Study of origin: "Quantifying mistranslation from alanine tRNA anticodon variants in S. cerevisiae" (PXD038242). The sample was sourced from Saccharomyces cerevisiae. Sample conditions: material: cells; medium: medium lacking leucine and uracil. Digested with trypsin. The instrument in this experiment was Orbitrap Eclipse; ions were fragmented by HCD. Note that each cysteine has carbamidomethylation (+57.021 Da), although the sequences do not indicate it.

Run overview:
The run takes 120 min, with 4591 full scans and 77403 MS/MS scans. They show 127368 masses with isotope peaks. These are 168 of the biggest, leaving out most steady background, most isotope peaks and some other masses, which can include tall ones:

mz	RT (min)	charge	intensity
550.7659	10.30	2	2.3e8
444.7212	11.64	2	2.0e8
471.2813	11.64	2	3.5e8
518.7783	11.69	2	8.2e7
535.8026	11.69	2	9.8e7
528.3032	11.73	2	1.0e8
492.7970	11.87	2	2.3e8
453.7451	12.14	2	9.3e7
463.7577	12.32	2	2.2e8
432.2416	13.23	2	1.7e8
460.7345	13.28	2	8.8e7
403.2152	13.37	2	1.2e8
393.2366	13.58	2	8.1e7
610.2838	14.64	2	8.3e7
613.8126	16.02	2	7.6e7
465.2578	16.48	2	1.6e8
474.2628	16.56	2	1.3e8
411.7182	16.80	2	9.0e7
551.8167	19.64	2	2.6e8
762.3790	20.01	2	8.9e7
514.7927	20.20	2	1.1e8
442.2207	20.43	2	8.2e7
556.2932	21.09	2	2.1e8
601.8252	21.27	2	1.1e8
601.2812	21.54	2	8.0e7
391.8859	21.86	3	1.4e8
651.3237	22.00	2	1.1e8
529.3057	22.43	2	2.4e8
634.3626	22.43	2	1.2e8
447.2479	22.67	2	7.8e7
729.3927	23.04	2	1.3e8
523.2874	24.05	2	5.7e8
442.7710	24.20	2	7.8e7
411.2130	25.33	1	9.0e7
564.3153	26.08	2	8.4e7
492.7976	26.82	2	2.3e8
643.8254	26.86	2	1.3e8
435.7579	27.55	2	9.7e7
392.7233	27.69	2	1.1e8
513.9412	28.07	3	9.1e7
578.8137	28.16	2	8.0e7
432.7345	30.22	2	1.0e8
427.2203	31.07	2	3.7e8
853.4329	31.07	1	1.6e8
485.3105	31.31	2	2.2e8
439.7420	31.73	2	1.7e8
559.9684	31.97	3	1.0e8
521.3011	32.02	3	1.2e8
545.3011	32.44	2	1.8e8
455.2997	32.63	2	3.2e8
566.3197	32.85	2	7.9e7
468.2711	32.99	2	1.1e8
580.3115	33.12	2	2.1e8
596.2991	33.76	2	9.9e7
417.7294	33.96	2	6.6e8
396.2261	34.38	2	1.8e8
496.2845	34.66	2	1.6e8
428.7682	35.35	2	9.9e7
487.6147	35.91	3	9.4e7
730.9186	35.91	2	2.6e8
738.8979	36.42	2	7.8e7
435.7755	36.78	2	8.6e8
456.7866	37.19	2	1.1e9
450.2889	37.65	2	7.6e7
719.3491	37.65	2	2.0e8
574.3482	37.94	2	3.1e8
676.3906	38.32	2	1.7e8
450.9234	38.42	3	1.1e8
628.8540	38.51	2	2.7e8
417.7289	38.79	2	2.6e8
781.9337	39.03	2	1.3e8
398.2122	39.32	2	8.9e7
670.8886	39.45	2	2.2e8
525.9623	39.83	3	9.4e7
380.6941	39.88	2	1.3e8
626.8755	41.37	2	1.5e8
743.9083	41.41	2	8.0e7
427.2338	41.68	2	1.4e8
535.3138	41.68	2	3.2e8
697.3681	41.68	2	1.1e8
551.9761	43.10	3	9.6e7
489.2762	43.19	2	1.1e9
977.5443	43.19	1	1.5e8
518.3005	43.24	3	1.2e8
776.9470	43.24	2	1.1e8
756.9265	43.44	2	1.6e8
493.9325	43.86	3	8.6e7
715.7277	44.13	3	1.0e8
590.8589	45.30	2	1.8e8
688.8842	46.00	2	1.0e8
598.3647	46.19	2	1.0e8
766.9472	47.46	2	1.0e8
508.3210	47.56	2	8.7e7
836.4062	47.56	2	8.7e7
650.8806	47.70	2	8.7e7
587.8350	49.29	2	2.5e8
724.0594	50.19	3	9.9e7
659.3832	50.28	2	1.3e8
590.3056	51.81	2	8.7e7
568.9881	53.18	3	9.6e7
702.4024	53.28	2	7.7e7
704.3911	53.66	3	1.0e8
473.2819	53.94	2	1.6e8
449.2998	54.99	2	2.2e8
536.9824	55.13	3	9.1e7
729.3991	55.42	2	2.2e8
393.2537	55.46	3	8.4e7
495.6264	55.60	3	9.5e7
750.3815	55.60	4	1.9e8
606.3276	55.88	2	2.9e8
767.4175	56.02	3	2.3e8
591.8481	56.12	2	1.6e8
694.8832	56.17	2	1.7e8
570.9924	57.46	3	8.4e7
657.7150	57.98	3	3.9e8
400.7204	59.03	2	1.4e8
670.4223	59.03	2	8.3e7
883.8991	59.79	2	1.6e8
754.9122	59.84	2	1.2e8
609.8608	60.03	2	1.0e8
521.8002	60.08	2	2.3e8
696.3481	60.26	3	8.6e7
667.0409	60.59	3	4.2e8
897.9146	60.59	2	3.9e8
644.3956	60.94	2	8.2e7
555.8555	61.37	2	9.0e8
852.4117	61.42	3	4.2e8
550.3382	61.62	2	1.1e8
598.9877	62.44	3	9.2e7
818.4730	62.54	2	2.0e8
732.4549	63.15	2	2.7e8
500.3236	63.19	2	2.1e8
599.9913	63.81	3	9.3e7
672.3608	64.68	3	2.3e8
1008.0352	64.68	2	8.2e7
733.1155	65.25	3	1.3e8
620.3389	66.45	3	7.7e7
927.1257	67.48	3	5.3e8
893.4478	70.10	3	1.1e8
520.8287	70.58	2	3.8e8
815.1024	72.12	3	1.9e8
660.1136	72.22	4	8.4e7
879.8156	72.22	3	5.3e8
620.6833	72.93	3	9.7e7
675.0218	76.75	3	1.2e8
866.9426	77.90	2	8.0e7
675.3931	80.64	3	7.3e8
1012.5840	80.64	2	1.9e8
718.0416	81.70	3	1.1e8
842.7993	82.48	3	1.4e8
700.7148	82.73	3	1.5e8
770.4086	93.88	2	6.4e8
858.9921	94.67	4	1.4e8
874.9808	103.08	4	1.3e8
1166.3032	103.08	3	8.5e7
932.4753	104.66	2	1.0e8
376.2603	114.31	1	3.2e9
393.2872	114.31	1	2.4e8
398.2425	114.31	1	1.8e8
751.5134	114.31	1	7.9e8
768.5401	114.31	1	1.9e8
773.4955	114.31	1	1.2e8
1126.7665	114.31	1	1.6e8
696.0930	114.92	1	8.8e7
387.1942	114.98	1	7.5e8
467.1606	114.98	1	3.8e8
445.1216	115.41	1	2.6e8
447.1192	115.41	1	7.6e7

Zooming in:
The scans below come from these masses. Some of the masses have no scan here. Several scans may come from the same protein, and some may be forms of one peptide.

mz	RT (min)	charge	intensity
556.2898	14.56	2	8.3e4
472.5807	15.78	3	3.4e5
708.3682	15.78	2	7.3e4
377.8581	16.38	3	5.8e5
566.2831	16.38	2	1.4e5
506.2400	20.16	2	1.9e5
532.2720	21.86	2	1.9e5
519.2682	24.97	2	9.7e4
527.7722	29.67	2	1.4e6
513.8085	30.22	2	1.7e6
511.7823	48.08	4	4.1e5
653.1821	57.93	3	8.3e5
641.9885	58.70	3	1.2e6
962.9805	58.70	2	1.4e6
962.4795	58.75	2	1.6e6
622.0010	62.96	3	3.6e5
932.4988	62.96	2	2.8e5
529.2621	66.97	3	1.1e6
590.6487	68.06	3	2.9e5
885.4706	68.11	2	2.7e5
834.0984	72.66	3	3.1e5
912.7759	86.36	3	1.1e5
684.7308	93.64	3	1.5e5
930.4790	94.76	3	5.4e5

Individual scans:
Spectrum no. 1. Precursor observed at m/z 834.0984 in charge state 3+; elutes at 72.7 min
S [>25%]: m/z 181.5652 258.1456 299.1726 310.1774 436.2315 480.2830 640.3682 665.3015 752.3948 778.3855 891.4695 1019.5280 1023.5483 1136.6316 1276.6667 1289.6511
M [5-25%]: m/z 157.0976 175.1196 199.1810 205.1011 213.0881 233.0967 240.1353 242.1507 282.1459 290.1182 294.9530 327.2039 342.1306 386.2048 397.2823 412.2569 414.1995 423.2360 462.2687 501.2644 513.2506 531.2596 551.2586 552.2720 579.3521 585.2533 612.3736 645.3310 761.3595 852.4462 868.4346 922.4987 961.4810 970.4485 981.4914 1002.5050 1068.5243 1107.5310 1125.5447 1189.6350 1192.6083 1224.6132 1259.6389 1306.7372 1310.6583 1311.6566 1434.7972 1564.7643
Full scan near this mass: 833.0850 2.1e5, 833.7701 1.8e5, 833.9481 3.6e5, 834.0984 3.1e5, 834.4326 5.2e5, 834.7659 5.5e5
Matched peaks:
y1 175.1196
y3 436.2315
y4 551.2586
y5 665.3015
y6 778.3855
y7 891.4695
y8 1019.5280
y9 1189.6350
y10 1276.6667
b3 397.2823
b6 640.3682
b8 852.4462
b9 981.4914
b10 1068.5243
b11 1125.5447
b12 1224.6132
b13 1311.6566
y6-NH3 761.3595
y8-NH3 1002.5050
y8-H2O^2+ 501.2644
y10-NH3 1259.6389
b11-H2O 1107.5310
a2 199.1810
a6 612.3736
int. GV 157.0976
int. PD 213.0881
int. SK[Acetyl]-H2O 240.1353
int. QI 242.1507
int. SK[Acetyl] 258.1456
int. K[Acetyl]Q 299.1726
int. EPD 342.1306
int. SK[Acetyl]Q 386.2048
int. K[Acetyl]QI 412.2569
int. K[Acetyl]GGE 414.1995
int. PDESGV 585.2533
Peptide call: LLK[Acetyl]GGEPDESGVSK[Acetyl]QILNDFNR (0.80)
Source protein: Nucleolar GTP-binding protein 2 (NOG2, P53742), if the peptide is right

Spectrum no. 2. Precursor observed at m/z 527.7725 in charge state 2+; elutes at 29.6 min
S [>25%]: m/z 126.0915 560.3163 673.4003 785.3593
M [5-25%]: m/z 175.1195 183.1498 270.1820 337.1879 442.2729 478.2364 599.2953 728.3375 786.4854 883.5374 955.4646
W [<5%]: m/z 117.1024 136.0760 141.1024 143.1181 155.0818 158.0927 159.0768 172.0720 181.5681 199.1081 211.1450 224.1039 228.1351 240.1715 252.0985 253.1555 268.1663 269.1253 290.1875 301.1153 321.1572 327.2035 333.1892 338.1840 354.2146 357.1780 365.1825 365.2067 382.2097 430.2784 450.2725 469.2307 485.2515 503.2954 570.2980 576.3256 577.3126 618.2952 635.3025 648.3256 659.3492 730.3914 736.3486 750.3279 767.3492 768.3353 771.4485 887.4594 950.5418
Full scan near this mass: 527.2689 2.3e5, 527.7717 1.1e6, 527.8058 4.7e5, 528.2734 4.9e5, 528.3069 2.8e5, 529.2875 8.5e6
Matched peaks:
y1 175.1195
y2 338.1840
y3 485.2515
y4 599.2953
y5 728.3375
y6 785.3593
y7 955.4646
y7^2+ 478.2364
b2 270.1820
b3 327.2035
y1-NH3 158.0927
y2-NH3 321.1572
y6-H2O 767.3492
y6-NH3 768.3353
y7-H2O^2+ 469.2307
b2-NH3 253.1555
int. K[Acetyl]G 228.1351
int. GEN 301.1153
int. K[Acetyl]GE 357.1780
K(ac)-NH3 immonium 126.0915
Y immonium 136.0760
K(ac) immonium 143.1181
Peptide call: VK[Acetyl]GENFYR (0.99)
Source protein: Nucleolar GTP-binding protein 2 (NOG2, P53742)

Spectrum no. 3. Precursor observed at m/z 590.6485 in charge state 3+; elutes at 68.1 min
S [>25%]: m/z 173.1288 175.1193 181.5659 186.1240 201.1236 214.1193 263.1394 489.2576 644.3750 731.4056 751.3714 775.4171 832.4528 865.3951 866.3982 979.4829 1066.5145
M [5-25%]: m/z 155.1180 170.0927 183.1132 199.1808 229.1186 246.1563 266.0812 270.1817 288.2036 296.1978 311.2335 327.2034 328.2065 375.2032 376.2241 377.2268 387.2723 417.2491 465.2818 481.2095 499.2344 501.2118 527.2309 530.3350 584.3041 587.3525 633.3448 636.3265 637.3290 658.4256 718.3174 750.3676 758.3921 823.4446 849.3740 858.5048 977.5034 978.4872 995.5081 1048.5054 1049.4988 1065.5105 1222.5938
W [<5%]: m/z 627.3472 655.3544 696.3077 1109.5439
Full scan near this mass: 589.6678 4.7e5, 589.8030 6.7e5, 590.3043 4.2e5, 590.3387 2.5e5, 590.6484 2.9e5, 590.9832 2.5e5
Matched peaks:
y1 175.1193
y2 288.2036
y4 587.3525
y6 731.4056
y7 832.4528
y8 995.5081
b2 270.1817
b3 417.2491
b4 530.3350
b5 644.3750
b6 775.4171
y8-H2O 977.5034
y8-NH3 978.4872
y8-H2O^2+ 489.2576
y10-H2O 1222.5938
b5-NH3 627.3472
b6-NH3 758.3921
b9-NH3 1109.5439
int. FLN 375.2032
Peptide call: VK[Acetyl]FLNMYTSGK[Acetyl]EIR (0.90)
Source protein: Nucleolar GTP-binding protein 2 (NOG2, P53742)

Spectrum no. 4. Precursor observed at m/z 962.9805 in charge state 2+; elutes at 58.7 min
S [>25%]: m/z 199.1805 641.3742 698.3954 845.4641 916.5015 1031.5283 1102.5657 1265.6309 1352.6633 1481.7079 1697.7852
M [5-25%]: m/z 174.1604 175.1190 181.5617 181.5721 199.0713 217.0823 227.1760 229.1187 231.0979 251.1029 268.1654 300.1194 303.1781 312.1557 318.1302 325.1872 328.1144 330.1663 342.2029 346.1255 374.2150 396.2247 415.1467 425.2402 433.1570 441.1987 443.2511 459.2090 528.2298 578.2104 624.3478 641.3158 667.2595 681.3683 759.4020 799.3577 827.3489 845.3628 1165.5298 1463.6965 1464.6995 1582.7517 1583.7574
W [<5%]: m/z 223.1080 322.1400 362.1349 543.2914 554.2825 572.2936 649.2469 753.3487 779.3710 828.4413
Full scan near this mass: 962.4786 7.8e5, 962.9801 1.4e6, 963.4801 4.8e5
Matched peaks:
y1 175.1190
y2 303.1781
y3 374.2150
y5 641.3742
y6 698.3954
y7 845.4641
y8 916.5015
y9 1031.5283
y10 1102.5657
y11 1265.6309
y12 1352.6633
y13 1481.7079
y14 1582.7517
y15 1697.7852
b2 227.1760
b3 342.2029
b4 443.2511
b5 572.2936
y5-NH3 624.3478
y6-NH3 681.3683
y7-NH3 828.4413
y13-H2O 1463.6965
b4-H2O 425.2402
b5-H2O 554.2825
b6-H2O 641.3158
a2 199.1805
int. DT-H2O 199.0713
int. DT 217.0823
int. SY-CO 223.1080
int. LD 229.1187
int. TE 231.0979
int. SY 251.1029
int. PK[Acetyl] 268.1654
int. TES-H2O 300.1194
int. LDT-H2O 312.1557
int. TES 318.1302
int. SYA 322.1400
int. GPK[Acetyl] 325.1872
int. DTE-H2O 328.1144
int. LDT 330.1663
int. DTE 346.1255
int. GPK[Acetyl]A 396.2247
int. DTES 433.1570
int. LDTE 459.2090
y13-H2O M+1 1464.6995
y14 M+1 1583.7574
Peptide call: ILDTESYADAFGPK[Acetyl]AQR at M+1 (0.99)
Source protein: Nucleolar GTP-binding protein 2 (NOG2, P53742)

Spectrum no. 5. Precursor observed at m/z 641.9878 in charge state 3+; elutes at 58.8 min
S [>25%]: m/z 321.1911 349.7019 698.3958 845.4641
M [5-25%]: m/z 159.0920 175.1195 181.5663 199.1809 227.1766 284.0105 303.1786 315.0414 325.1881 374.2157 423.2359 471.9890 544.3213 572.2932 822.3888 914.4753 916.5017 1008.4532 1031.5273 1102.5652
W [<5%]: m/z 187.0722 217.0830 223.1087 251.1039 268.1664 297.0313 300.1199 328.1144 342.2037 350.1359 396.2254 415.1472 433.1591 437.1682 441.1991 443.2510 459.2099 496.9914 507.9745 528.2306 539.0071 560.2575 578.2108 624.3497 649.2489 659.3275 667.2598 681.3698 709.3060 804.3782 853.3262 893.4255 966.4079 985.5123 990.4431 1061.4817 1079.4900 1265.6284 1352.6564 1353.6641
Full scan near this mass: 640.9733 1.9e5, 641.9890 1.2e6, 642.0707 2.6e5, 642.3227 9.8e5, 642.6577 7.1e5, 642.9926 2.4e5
Matched peaks:
y1 175.1195
y2 303.1786
y3 374.2157
y4 544.3213
y5^2+ 321.1911
y6 698.3958
y6^2+ 349.7019
y7 845.4641
y7^2+ 423.2359
y8 916.5017
y9 1031.5273
y10 1102.5652
y11 1265.6284
y12 1352.6564
b2 227.1766
b3 342.2037
b4 443.2510
b5 572.2932
b6 659.3275
b7 822.3888
b8 893.4255
b9 1008.4532
b10 1079.4900
y5-NH3 624.3497
y6-NH3 681.3698
b7-H2O 804.3782
b9-H2O 990.4431
b10-H2O 1061.4817
a2 199.1809
int. AD 187.0722
int. DT 217.0830
int. SY-CO 223.1087
int. SY 251.1039
int. PK[Acetyl] 268.1664
int. GPK[Acetyl] 325.1881
int. YAD 350.1359
int. GPK[Acetyl]A 396.2254
int. DTES 433.1591
int. SYAD 437.1682
int. LDTE 459.2099
y12 M+1 1353.6641
Peptide call: ILDTESYADAFGPK[Acetyl]AQR (0.99)
Source protein: Nucleolar GTP-binding protein 2 (NOG2, P53742)

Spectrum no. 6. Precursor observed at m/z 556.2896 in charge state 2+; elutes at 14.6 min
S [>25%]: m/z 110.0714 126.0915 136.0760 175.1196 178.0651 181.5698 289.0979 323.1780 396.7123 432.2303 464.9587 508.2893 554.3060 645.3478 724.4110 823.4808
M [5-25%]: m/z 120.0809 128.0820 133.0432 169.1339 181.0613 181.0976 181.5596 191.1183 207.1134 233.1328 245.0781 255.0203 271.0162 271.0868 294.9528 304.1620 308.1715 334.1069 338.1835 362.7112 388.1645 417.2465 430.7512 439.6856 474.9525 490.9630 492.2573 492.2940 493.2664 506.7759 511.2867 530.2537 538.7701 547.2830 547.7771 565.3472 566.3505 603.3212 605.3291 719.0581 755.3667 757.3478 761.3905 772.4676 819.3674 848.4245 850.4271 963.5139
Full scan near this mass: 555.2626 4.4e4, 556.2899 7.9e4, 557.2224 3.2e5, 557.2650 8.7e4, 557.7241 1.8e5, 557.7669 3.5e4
Matched peaks:
y1 175.1196
y2 304.1620
y3 417.2465
y4 554.3060
y5 724.4110
y5^2+ 362.7112
y6 823.4808
b2 289.0979
b3 388.1645
b2-H2O 271.0868
a1 133.0432
precursor-H2O^2+ 547.2830
precursor-NH3^2+ 547.7771
H immonium 110.0714
K(ac)-NH3 immonium 126.0915
Peptide call: CQVK[Acetyl]HLER (0.99)
Source protein: Nucleolar GTP-binding protein 2 (NOG2, P53742)

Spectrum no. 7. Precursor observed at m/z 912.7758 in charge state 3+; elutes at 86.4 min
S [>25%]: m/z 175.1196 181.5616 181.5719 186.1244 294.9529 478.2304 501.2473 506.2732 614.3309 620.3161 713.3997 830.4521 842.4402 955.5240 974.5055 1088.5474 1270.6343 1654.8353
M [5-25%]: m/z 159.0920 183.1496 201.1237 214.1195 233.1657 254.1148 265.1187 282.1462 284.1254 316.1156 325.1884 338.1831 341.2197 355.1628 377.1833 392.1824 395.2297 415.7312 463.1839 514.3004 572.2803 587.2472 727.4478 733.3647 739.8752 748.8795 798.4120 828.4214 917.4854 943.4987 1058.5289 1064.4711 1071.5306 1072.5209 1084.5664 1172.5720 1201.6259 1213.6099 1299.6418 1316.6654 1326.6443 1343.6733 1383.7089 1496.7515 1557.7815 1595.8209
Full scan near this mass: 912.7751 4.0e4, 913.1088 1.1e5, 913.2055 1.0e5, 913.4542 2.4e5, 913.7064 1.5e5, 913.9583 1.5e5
Matched peaks:
y1 175.1196
y2 338.1831
y3 501.2473
y4 614.3309
y5 713.3997
y6 842.4402
y7 955.5240
y8 1084.5664
y9 1213.6099
y10 1270.6343
y11 1383.7089
y13 1557.7815
y14 1654.8353
b2 214.1195
b3 377.1833
b4 478.2304
y19-H2O^2+ 1072.5209
b10-H2O 1064.4711
a2 186.1244
int. PEG 284.1254
int. GEE 316.1156
int. PEGA 355.1628
Peptide call: NVYTPEGASYPSSIGEEIEVLYYR (0.99)
Source protein: Phosphoribomutase (PRM15, Q03262)

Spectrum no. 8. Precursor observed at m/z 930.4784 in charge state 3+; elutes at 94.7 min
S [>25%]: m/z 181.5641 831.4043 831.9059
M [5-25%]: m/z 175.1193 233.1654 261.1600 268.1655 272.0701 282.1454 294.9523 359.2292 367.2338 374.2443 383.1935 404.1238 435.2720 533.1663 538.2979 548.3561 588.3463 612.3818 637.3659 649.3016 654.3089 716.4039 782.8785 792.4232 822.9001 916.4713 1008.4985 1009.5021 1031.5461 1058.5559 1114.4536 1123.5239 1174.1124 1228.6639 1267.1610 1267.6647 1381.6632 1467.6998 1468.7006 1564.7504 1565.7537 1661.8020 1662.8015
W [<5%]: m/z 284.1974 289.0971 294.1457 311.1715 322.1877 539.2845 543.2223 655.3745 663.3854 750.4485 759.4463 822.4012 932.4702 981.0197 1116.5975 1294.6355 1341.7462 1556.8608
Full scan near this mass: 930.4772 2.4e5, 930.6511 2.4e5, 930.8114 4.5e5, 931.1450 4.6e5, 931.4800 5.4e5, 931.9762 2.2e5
Matched peaks:
y1 175.1193
y2 322.1877
y3 435.2720
y4 548.3561
y5 663.3854
y6 792.4232
y8 1008.4985
y9 1123.5239
y12 1467.6998
y13 1564.7504
y13^2+ 782.8785
y14 1661.8020
y14^2+ 831.4043
b2 261.1600
b3 374.2443
y14-H2O^2+ 822.4012
a2 233.1654
int. PGI 268.1655
int. PPS 282.1454
int. PGIV 367.2338
int. PPSSK[Acetyl] 539.2845
int. PPSSK[Acetyl]D 654.3089
y14-H2O^2+ M+1 822.9001
y14^2+ M+1 831.9059
y8 M+1 1009.5021
y12 M+1 1468.7006
y13 M+1 1565.7537
Peptide call: IFLIDCPGIVPPSSK[Acetyl]DSEEDILFR (0.99)
Source protein: Nucleolar GTP-binding protein 2 (NOG2, P53742)

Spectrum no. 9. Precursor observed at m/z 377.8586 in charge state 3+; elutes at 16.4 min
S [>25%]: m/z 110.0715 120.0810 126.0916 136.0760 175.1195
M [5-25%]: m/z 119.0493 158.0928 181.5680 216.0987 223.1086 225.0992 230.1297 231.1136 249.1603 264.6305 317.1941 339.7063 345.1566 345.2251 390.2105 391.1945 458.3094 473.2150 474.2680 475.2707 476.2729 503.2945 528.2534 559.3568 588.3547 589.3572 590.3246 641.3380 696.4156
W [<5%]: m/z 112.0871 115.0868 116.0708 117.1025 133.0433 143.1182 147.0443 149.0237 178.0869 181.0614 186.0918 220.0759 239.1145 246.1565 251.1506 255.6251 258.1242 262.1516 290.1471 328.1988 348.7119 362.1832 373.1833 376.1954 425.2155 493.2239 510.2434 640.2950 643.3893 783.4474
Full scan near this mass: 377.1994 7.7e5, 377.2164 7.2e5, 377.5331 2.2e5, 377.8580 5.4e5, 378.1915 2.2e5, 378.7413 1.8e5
Matched peaks:
y1 175.1195
y2 290.1471
y3 391.1945
y4 528.2534
y4^2+ 264.6305
y5 641.3380
y1-NH3 158.0928
y3-H2O 373.1833
y4-H2O 510.2434
y4-H2O^2+ 255.6251
y6-H2O^2+ 376.1954
b2-H2O 258.1242
b3-H2O 345.1566
b4-H2O 473.2150
b6-H2O^2+ 362.1832
H immonium 110.0715
R-NH3 immonium 112.0871
F immonium 120.0810
Peptide call: QFSQLHTDR (0.99)
Source protein: Nucleolar GTP-binding protein 2 (NOG2, P53742)

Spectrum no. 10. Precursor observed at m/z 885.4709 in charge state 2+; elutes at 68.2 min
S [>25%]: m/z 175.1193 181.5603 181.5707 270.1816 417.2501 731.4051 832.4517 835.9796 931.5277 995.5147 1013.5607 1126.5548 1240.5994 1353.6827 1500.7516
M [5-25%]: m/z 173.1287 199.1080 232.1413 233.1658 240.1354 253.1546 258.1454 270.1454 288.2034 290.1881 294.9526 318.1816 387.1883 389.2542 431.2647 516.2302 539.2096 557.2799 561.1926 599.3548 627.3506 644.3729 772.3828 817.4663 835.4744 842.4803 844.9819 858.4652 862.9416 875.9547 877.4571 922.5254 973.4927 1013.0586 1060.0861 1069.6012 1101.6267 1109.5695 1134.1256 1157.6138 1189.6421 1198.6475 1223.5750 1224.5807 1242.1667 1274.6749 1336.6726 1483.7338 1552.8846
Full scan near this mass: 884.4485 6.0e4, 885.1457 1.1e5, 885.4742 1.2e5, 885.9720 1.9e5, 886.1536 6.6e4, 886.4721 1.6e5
Same neutral mass as scan 3, at another charge and at about the same time. Recurring here: that scan's b2, b3, b5, y1, y2, y6, y7 and y8.
Matched peaks:
y1 175.1193
y2 288.2034
y6 731.4051
y7 832.4517
y8 995.5147
y10 1240.5994
y12 1500.7516
b2 270.1816
b3 417.2501
b5 644.3729
b9 1126.5548
b11 1353.6827
y10-NH3 1223.5750
y12-NH3 1483.7338
b2-NH3 253.1546
b5-NH3 627.3506
b11-NH3 1336.6726
a3 389.2542
int. K[Acetyl]F-CO 290.1881
int. K[Acetyl]F 318.1816
int. K[Acetyl]FL 431.2647
y10-NH3 M+1 1224.5807
Peptide call: VK[Acetyl]FLNMYTSGK[Acetyl]EIR (0.90)
Source protein: Nucleolar GTP-binding protein 2 (NOG2, P53742)

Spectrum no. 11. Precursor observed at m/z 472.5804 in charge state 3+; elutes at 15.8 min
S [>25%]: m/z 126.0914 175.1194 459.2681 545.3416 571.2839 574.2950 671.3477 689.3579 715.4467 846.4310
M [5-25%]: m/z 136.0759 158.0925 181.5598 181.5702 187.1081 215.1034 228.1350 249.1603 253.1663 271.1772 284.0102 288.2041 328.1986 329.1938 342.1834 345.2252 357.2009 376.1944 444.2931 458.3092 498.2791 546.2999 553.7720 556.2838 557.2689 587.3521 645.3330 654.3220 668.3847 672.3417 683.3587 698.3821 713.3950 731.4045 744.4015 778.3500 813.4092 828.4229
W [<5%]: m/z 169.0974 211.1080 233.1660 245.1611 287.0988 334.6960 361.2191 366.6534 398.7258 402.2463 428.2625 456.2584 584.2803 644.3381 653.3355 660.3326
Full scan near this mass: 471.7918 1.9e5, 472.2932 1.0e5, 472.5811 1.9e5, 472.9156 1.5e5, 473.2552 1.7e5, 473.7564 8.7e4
Matched peaks:
y1 175.1194
y2 288.2041
y3 402.2463
y4 459.2681
y5 574.2950
y6 744.4015
b4 456.2584
b5 571.2839
y1-NH3 158.0925
y2-NH3 271.1772
y5-H2O 556.2838
y5-NH3 557.2689
y7-NH3 828.4229
b2-NH3 253.1663
b6-H2O 654.3220
a4 428.2625
int. DGN 287.0988
K(ac)-NH3 immonium 126.0914
Peptide call: IREGDTK[Acetyl]DGNLR (0.99)
Source protein: Nucleolar GTP-binding protein 2 (NOG2, P53742)

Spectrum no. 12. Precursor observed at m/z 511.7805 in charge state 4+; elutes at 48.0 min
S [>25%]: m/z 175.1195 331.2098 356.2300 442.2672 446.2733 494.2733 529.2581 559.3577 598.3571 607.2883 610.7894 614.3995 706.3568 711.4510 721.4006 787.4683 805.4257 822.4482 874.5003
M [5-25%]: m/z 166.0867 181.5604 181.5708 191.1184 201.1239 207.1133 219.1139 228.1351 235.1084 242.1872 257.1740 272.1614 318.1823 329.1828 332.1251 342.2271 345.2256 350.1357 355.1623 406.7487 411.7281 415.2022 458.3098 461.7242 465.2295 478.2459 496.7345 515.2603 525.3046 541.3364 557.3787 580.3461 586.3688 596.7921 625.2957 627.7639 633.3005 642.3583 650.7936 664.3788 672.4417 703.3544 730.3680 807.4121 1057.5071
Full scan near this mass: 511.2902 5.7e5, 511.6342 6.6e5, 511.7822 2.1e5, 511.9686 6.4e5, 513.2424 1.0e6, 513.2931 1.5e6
Matched peaks:
y1 175.1195
y2 345.2256
y3 458.3098
y4 557.3787
y5 614.3995
y6 711.4510
y6^2+ 356.2300
b6 703.3544
b8^2+ 465.2295
b9 1057.5071
b9^2+ 529.2581
b10^2+ 610.7894
a2 201.1239
int. PEQ 355.1623
Peptide call: VEHVTHPEQYIPGVLK[Acetyl]R (0.99)
Source protein: Nucleolar GTP-binding protein 2 (NOG2, P53742)

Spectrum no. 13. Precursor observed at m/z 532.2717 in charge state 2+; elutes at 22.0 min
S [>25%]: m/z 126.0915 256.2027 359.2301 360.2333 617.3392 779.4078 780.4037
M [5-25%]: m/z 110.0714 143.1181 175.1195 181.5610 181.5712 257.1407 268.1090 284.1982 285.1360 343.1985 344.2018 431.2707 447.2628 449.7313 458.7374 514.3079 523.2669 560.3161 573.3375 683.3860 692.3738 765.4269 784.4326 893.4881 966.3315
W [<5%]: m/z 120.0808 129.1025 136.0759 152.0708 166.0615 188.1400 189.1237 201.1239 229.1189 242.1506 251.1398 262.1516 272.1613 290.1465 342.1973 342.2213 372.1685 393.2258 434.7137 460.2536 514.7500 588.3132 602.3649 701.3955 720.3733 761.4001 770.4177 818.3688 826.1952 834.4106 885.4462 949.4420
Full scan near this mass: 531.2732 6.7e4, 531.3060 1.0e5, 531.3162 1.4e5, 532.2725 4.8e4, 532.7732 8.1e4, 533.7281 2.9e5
Matched peaks:
y1 175.1195
y3 393.2258
y5 692.3738
y6 779.4078
y7^2+ 458.7374
b2 285.1360
b3 372.1685
y6-H2O 761.4001
y7-H2O^2+ 449.7313
a2 257.1407
precursor-H2O^2+ 523.2669
H immonium 110.0714
F immonium 120.0808
K(ac)-NH3 immonium 126.0915
K(ac) immonium 143.1181
Peptide call: FHSK[Acetyl]EFAR (0.99)
Source protein: Phosphoribomutase (PRM15, Q03262)

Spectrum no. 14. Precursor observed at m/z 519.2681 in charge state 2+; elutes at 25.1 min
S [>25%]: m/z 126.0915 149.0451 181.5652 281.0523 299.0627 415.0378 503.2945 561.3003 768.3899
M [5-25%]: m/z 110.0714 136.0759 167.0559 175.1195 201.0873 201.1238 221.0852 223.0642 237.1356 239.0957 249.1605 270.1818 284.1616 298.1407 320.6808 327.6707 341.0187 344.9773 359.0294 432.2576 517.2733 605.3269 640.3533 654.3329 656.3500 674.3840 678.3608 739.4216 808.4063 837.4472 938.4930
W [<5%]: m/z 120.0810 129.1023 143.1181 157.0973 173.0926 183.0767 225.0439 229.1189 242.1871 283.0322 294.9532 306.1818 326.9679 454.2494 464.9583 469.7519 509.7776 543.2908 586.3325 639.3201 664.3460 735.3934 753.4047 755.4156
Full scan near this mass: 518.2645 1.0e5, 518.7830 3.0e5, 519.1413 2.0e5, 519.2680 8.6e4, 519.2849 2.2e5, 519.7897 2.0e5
Matched peaks:
y1 175.1195
y3 432.2576
y4 561.3003
y5 674.3840
y6 837.4472
b2 201.0873
y4-H2O 543.2908
b2-H2O 183.0767
a2 173.0926
K(ac)-NH3 immonium 126.0915
Y immonium 136.0759
K(ac) immonium 143.1181
Peptide call: EAYLESK[Acetyl]R (0.99)
Source protein: ARF3-interacting protein 1 (AFI1, Q99222)

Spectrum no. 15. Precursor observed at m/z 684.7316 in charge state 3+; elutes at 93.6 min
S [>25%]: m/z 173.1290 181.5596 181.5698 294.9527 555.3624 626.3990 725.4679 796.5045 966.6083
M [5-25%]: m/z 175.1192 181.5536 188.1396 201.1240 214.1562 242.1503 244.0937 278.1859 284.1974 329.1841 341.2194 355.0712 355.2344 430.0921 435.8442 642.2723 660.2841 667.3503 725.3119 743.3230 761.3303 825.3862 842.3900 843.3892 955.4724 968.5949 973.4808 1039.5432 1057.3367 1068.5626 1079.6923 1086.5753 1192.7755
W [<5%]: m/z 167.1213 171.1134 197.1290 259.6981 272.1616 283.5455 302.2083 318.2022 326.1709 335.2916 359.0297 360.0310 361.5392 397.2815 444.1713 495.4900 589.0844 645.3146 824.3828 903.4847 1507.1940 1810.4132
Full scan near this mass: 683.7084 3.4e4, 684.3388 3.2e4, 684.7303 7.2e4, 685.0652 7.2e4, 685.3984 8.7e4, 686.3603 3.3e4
Matched peaks:
y1 175.1192
y5 555.3624
y5^2+ 278.1859
y6 626.3990
y7 725.4679
y8 796.5045
y9 966.6083
y10 1079.6923
y11 1192.7755
b2 201.1240
b3 329.1841
b6 660.2841
b7 761.3303
b9 973.4808
b10 1086.5753
b6-H2O 642.2723
b7-H2O 743.3230
b8-H2O 842.3900
b9-H2O 955.4724
b10-H2O 1068.5626
a2 173.1290
int. AV 171.1134
int. PV 197.1290
int. IQ-CO 214.1562
int. IQ 242.1503
int. QD 244.0937
int. LK[Acetyl] 284.1974
int. K[Acetyl]AV 341.2194
int. LK[Acetyl]A 355.2344
int. LLK[Acetyl] 397.2815
Peptide call: SIQDSETVLLK[Acetyl]AVAPVIAR (0.99)
Source protein: Phosphatase DCR2 (DCR2, Q05924)

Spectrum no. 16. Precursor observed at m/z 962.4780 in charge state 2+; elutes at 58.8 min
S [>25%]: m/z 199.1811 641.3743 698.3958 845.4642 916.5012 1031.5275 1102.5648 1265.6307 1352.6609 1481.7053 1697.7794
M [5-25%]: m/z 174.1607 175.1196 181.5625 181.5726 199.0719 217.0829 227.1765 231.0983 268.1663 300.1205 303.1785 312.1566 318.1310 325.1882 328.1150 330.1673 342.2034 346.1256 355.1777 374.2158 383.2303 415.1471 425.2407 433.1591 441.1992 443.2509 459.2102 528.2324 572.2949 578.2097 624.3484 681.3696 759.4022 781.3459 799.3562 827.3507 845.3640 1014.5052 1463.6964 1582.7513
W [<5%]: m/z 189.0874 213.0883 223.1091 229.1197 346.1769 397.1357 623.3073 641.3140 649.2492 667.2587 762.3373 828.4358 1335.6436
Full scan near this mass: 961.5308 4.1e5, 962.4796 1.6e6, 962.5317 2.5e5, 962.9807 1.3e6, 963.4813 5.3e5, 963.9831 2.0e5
The same neutral mass as scan 5, at another charge and at about the same time. Recurring here: scan 5's y3, y6, y7, y8, y9, y10, y11 and y12.
Matched peaks:
y1 175.1196
y2 303.1785
y3 374.2158
y5 641.3743
y6 698.3958
y7 845.4642
y8 916.5012
y9 1031.5275
y10 1102.5648
y11 1265.6307
y12 1352.6609
y13 1481.7053
y14 1582.7513
y15 1697.7794
b2 227.1765
b3 342.2034
b4 443.2509
b5 572.2949
y5-NH3 624.3484
y6-NH3 681.3696
y7-NH3 828.4358
y9-NH3 1014.5052
y12-NH3 1335.6436
y13-H2O 1463.6964
b4-H2O 425.2407
b6-H2O 641.3140
a2 199.1811
int. DT-CO 189.0874
int. DT-H2O 199.0719
int. TE-H2O 213.0883
int. DT 217.0829
int. LD 229.1197
int. TE 231.0983
int. PK[Acetyl] 268.1663
int. TES-H2O 300.1205
int. LDT-H2O 312.1566
int. TES 318.1310
int. GPK[Acetyl] 325.1882
int. DTE-H2O 328.1150
int. LDT 330.1673
int. DTE 346.1256
int. DTES 433.1591
int. LDTE 459.2102
Peptide call: ILDTESYADAFGPK[Acetyl]AQR (0.99)
Source protein: Nucleolar GTP-binding protein 2 (NOG2, P53742)

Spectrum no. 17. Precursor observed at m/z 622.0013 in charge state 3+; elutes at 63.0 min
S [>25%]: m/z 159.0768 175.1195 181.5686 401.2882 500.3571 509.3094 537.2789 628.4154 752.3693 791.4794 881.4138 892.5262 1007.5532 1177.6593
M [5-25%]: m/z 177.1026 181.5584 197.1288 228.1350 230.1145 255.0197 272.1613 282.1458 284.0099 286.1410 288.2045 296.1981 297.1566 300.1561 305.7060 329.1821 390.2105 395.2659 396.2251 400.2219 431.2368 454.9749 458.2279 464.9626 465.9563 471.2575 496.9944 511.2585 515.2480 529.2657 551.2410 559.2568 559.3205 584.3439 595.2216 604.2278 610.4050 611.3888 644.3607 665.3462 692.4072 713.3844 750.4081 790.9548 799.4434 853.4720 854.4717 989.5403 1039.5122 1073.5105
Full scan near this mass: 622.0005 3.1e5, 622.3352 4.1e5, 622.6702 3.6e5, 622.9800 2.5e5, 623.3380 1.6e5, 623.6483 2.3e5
Matched peaks:
y1 175.1195
y2 288.2045
y3 401.2882
y4 500.3571
y5 628.4154
y6 791.4794
y7 892.5262
y8 1007.5532
y9 1177.6593
b2 159.0768
b3 272.1613
b4 329.1821
b5 458.2279
b10 1073.5105
y5-NH3 611.3888
y8-H2O 989.5403
y10-H2O^2+ 644.3607
int. QV 228.1350
int. TQ 230.1145
int. LGE-H2O 282.1458
int. K[Acetyl]D 286.1410
int. LGE 300.1561
int. TQK[Acetyl] 400.2219
int. TQK[Acetyl]D 515.2480
int. ETQK[Acetyl] 529.2657
Peptide call: SALGETQK[Acetyl]DTYQVLLR (0.99)
Source protein: Nucleolar GTP-binding protein 2 (NOG2, P53742)

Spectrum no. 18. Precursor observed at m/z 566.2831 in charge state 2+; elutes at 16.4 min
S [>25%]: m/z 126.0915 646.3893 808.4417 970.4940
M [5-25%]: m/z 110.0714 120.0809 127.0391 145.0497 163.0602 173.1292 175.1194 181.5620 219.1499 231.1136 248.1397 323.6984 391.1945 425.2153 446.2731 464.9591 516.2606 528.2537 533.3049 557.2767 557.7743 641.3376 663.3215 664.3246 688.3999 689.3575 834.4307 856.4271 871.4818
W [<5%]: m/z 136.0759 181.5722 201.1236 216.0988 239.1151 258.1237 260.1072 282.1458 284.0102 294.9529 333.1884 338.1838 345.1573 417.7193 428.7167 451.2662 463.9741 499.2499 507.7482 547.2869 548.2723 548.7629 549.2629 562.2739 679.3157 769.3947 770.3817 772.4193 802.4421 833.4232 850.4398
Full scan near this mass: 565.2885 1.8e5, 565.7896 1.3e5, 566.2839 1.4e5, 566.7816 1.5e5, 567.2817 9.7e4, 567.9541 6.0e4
The same neutral mass as scan 9, at another charge and at about the same time. Recurring here: that scan's y1, y3, y4 and y5.
Matched peaks:
y1 175.1194
y3 391.1945
y4 528.2537
y5 641.3376
y6 769.3947
y7 856.4271
y7^2+ 428.7167
b2-H2O 258.1237
b3-H2O 345.1573
a2 248.1397
precursor-H2O^2+ 557.2767
precursor-NH3^2+ 557.7743
H immonium 110.0714
F immonium 120.0809
Peptide call: QFSQLHTDR (0.99)
Source protein: Nucleolar GTP-binding protein 2 (NOG2, P53742)

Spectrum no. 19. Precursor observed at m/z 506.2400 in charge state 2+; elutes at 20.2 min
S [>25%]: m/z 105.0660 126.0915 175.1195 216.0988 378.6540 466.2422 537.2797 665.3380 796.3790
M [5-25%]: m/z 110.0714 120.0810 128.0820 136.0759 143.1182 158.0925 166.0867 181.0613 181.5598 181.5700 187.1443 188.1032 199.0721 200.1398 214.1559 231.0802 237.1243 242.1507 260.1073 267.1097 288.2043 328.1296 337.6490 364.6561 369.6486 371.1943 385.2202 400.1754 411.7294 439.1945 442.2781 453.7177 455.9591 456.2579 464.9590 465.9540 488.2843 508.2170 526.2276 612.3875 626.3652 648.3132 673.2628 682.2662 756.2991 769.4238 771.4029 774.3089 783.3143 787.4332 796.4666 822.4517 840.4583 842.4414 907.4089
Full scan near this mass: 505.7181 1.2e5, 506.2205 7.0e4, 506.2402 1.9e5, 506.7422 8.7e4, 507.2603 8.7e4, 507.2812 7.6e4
Matched peaks:
y1 175.1195
y4 466.2422
y5 537.2797
y6 665.3380
y7 796.3790
b2 216.0988
y1-NH3 158.0925
y6-NH3 648.3132
y8-NH3 907.4089
y8-H2O^2+ 453.7177
b2-NH3 199.0721
a2 188.1032
F immonium 120.0810
Peptide call: SQMQAGFSR (0.99)
Source protein: Phosphoribomutase (PRM15, Q03262)

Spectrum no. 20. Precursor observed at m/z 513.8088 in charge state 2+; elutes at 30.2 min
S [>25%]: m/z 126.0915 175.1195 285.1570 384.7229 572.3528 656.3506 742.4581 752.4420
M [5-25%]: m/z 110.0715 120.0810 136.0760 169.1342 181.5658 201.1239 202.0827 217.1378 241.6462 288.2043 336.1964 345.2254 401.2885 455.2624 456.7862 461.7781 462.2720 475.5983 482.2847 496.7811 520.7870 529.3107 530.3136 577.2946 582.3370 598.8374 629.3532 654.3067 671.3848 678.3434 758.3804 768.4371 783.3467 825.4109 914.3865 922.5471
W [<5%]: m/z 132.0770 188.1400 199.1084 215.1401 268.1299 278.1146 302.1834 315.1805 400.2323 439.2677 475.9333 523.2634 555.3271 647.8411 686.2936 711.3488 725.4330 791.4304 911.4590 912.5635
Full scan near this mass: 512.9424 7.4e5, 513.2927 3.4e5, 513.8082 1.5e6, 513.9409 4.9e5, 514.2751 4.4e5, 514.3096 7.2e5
Matched peaks:
y1 175.1195
y2 288.2043
y3 401.2885
y5 572.3528
y6 742.4581
y7 912.5635
y7^2+ 456.7862
b2 285.1570
b3 455.2624
y5-NH3 555.3271
y6-NH3 725.4330
b2-NH3 268.1299
K(ac)-NH3 immonium 126.0915
Peptide call: NK[Acetyl]K[Acetyl]GNLIR (0.90)
Source protein: Nucleolar GTP-binding protein 2 (NOG2, P53742)

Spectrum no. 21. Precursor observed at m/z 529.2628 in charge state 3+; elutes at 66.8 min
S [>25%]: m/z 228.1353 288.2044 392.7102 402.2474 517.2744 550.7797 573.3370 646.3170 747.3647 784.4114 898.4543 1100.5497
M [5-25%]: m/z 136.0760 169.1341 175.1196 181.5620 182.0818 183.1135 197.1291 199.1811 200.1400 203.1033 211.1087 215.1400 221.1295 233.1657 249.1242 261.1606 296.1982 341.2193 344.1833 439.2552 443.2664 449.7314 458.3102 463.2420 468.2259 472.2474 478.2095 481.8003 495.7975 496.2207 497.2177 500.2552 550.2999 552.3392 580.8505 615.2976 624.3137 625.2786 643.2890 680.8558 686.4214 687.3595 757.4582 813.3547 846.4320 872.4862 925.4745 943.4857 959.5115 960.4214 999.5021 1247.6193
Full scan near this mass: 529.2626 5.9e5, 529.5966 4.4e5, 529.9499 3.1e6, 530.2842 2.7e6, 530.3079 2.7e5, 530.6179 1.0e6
Matched peaks:
y1 175.1196
y5 646.3170
y6 747.3647
y7 846.4320
y8 943.4857
y8^2+ 472.2474
b5 496.2207
b6 643.2890
y8-H2O 925.4745
y8-H2O^2+ 463.2420
b5-H2O 478.2095
b6-H2O 625.2786
a5 468.2259
a6 615.2976
Y immonium 136.0760
Peptide call: YGFAGFPVTADGK[Succinyl]R (0.40)
Source protein: Putative inosine-5'-monophosphate dehydrogenase 1 (IMD1, P39567), if the peptide is right

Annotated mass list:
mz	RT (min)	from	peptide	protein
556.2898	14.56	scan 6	CQVK[Acetyl]HLER	NOG2
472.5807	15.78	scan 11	IREGDTK[Acetyl]DGNLR	NOG2
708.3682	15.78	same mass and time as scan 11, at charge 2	IREGDTK[Acetyl]DGNLR	NOG2
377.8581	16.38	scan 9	QFSQLHTDR	NOG2
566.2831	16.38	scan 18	QFSQLHTDR	NOG2
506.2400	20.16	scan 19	SQMQAGFSR	PRM15
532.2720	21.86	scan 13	FHSK[Acetyl]EFAR	PRM15
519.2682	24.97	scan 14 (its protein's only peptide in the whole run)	EAYLESK[Acetyl]R	AFI1 (rests on one peptide)
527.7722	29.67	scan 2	VK[Acetyl]GENFYR	NOG2
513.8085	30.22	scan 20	NK[Acetyl]K[Acetyl]GNLIR	NOG2
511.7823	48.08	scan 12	VEHVTHPEQYIPGVLK[Acetyl]R	NOG2
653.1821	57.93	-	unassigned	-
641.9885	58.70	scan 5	ILDTESYADAFGPK[Acetyl]AQR	NOG2
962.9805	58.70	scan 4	ILDTESYADAFGPK[Acetyl]AQR at M+1	NOG2
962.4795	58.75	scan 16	ILDTESYADAFGPK[Acetyl]AQR	NOG2
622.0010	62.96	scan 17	SALGETQK[Acetyl]DTYQVLLR	NOG2
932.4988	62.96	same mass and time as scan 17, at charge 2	SALGETQK[Acetyl]DTYQVLLR	NOG2
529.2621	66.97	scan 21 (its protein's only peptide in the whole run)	YGFAGFPVTADGK[Succinyl]R (only a guess)	IMD1, if the peptide is right (rests on one peptide)
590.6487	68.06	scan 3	VK[Acetyl]FLNMYTSGK[Acetyl]EIR	NOG2
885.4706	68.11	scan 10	VK[Acetyl]FLNMYTSGK[Acetyl]EIR	NOG2
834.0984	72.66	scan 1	LLK[Acetyl]GGEPDESGVSK[Acetyl]QILNDFNR (uncertain)	NOG2, if the peptide is right
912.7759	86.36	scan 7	NVYTPEGASYPSSIGEEIEVLYYR	PRM15
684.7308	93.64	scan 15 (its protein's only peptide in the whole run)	SIQDSETVLLK[Acetyl]AVAPVIAR	DCR2 (rests on one peptide)
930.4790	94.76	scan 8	IFLIDCPGIVPPSSK[Acetyl]DSEEDILFR	NOG2

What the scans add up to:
- Scans 2, 3, 4, 5, 6, 8, 9, 10, 11, 12, 16, 17, 18 and 20: 10 peptides of Nucleolar GTP-binding protein 2 (NOG2, P53742). These scans cover residues 12-31, 36-57, 94-109, 131-147, 305-313, 362-385 and 390-414 of its 486 residues. Scan 1 may belong here too.
- Scans 7, 13 and 19: 3 peptides of Phosphoribomutase (PRM15, Q03262). These scans cover residues 62-70, 105-112 and 504-527 of its 622 residues.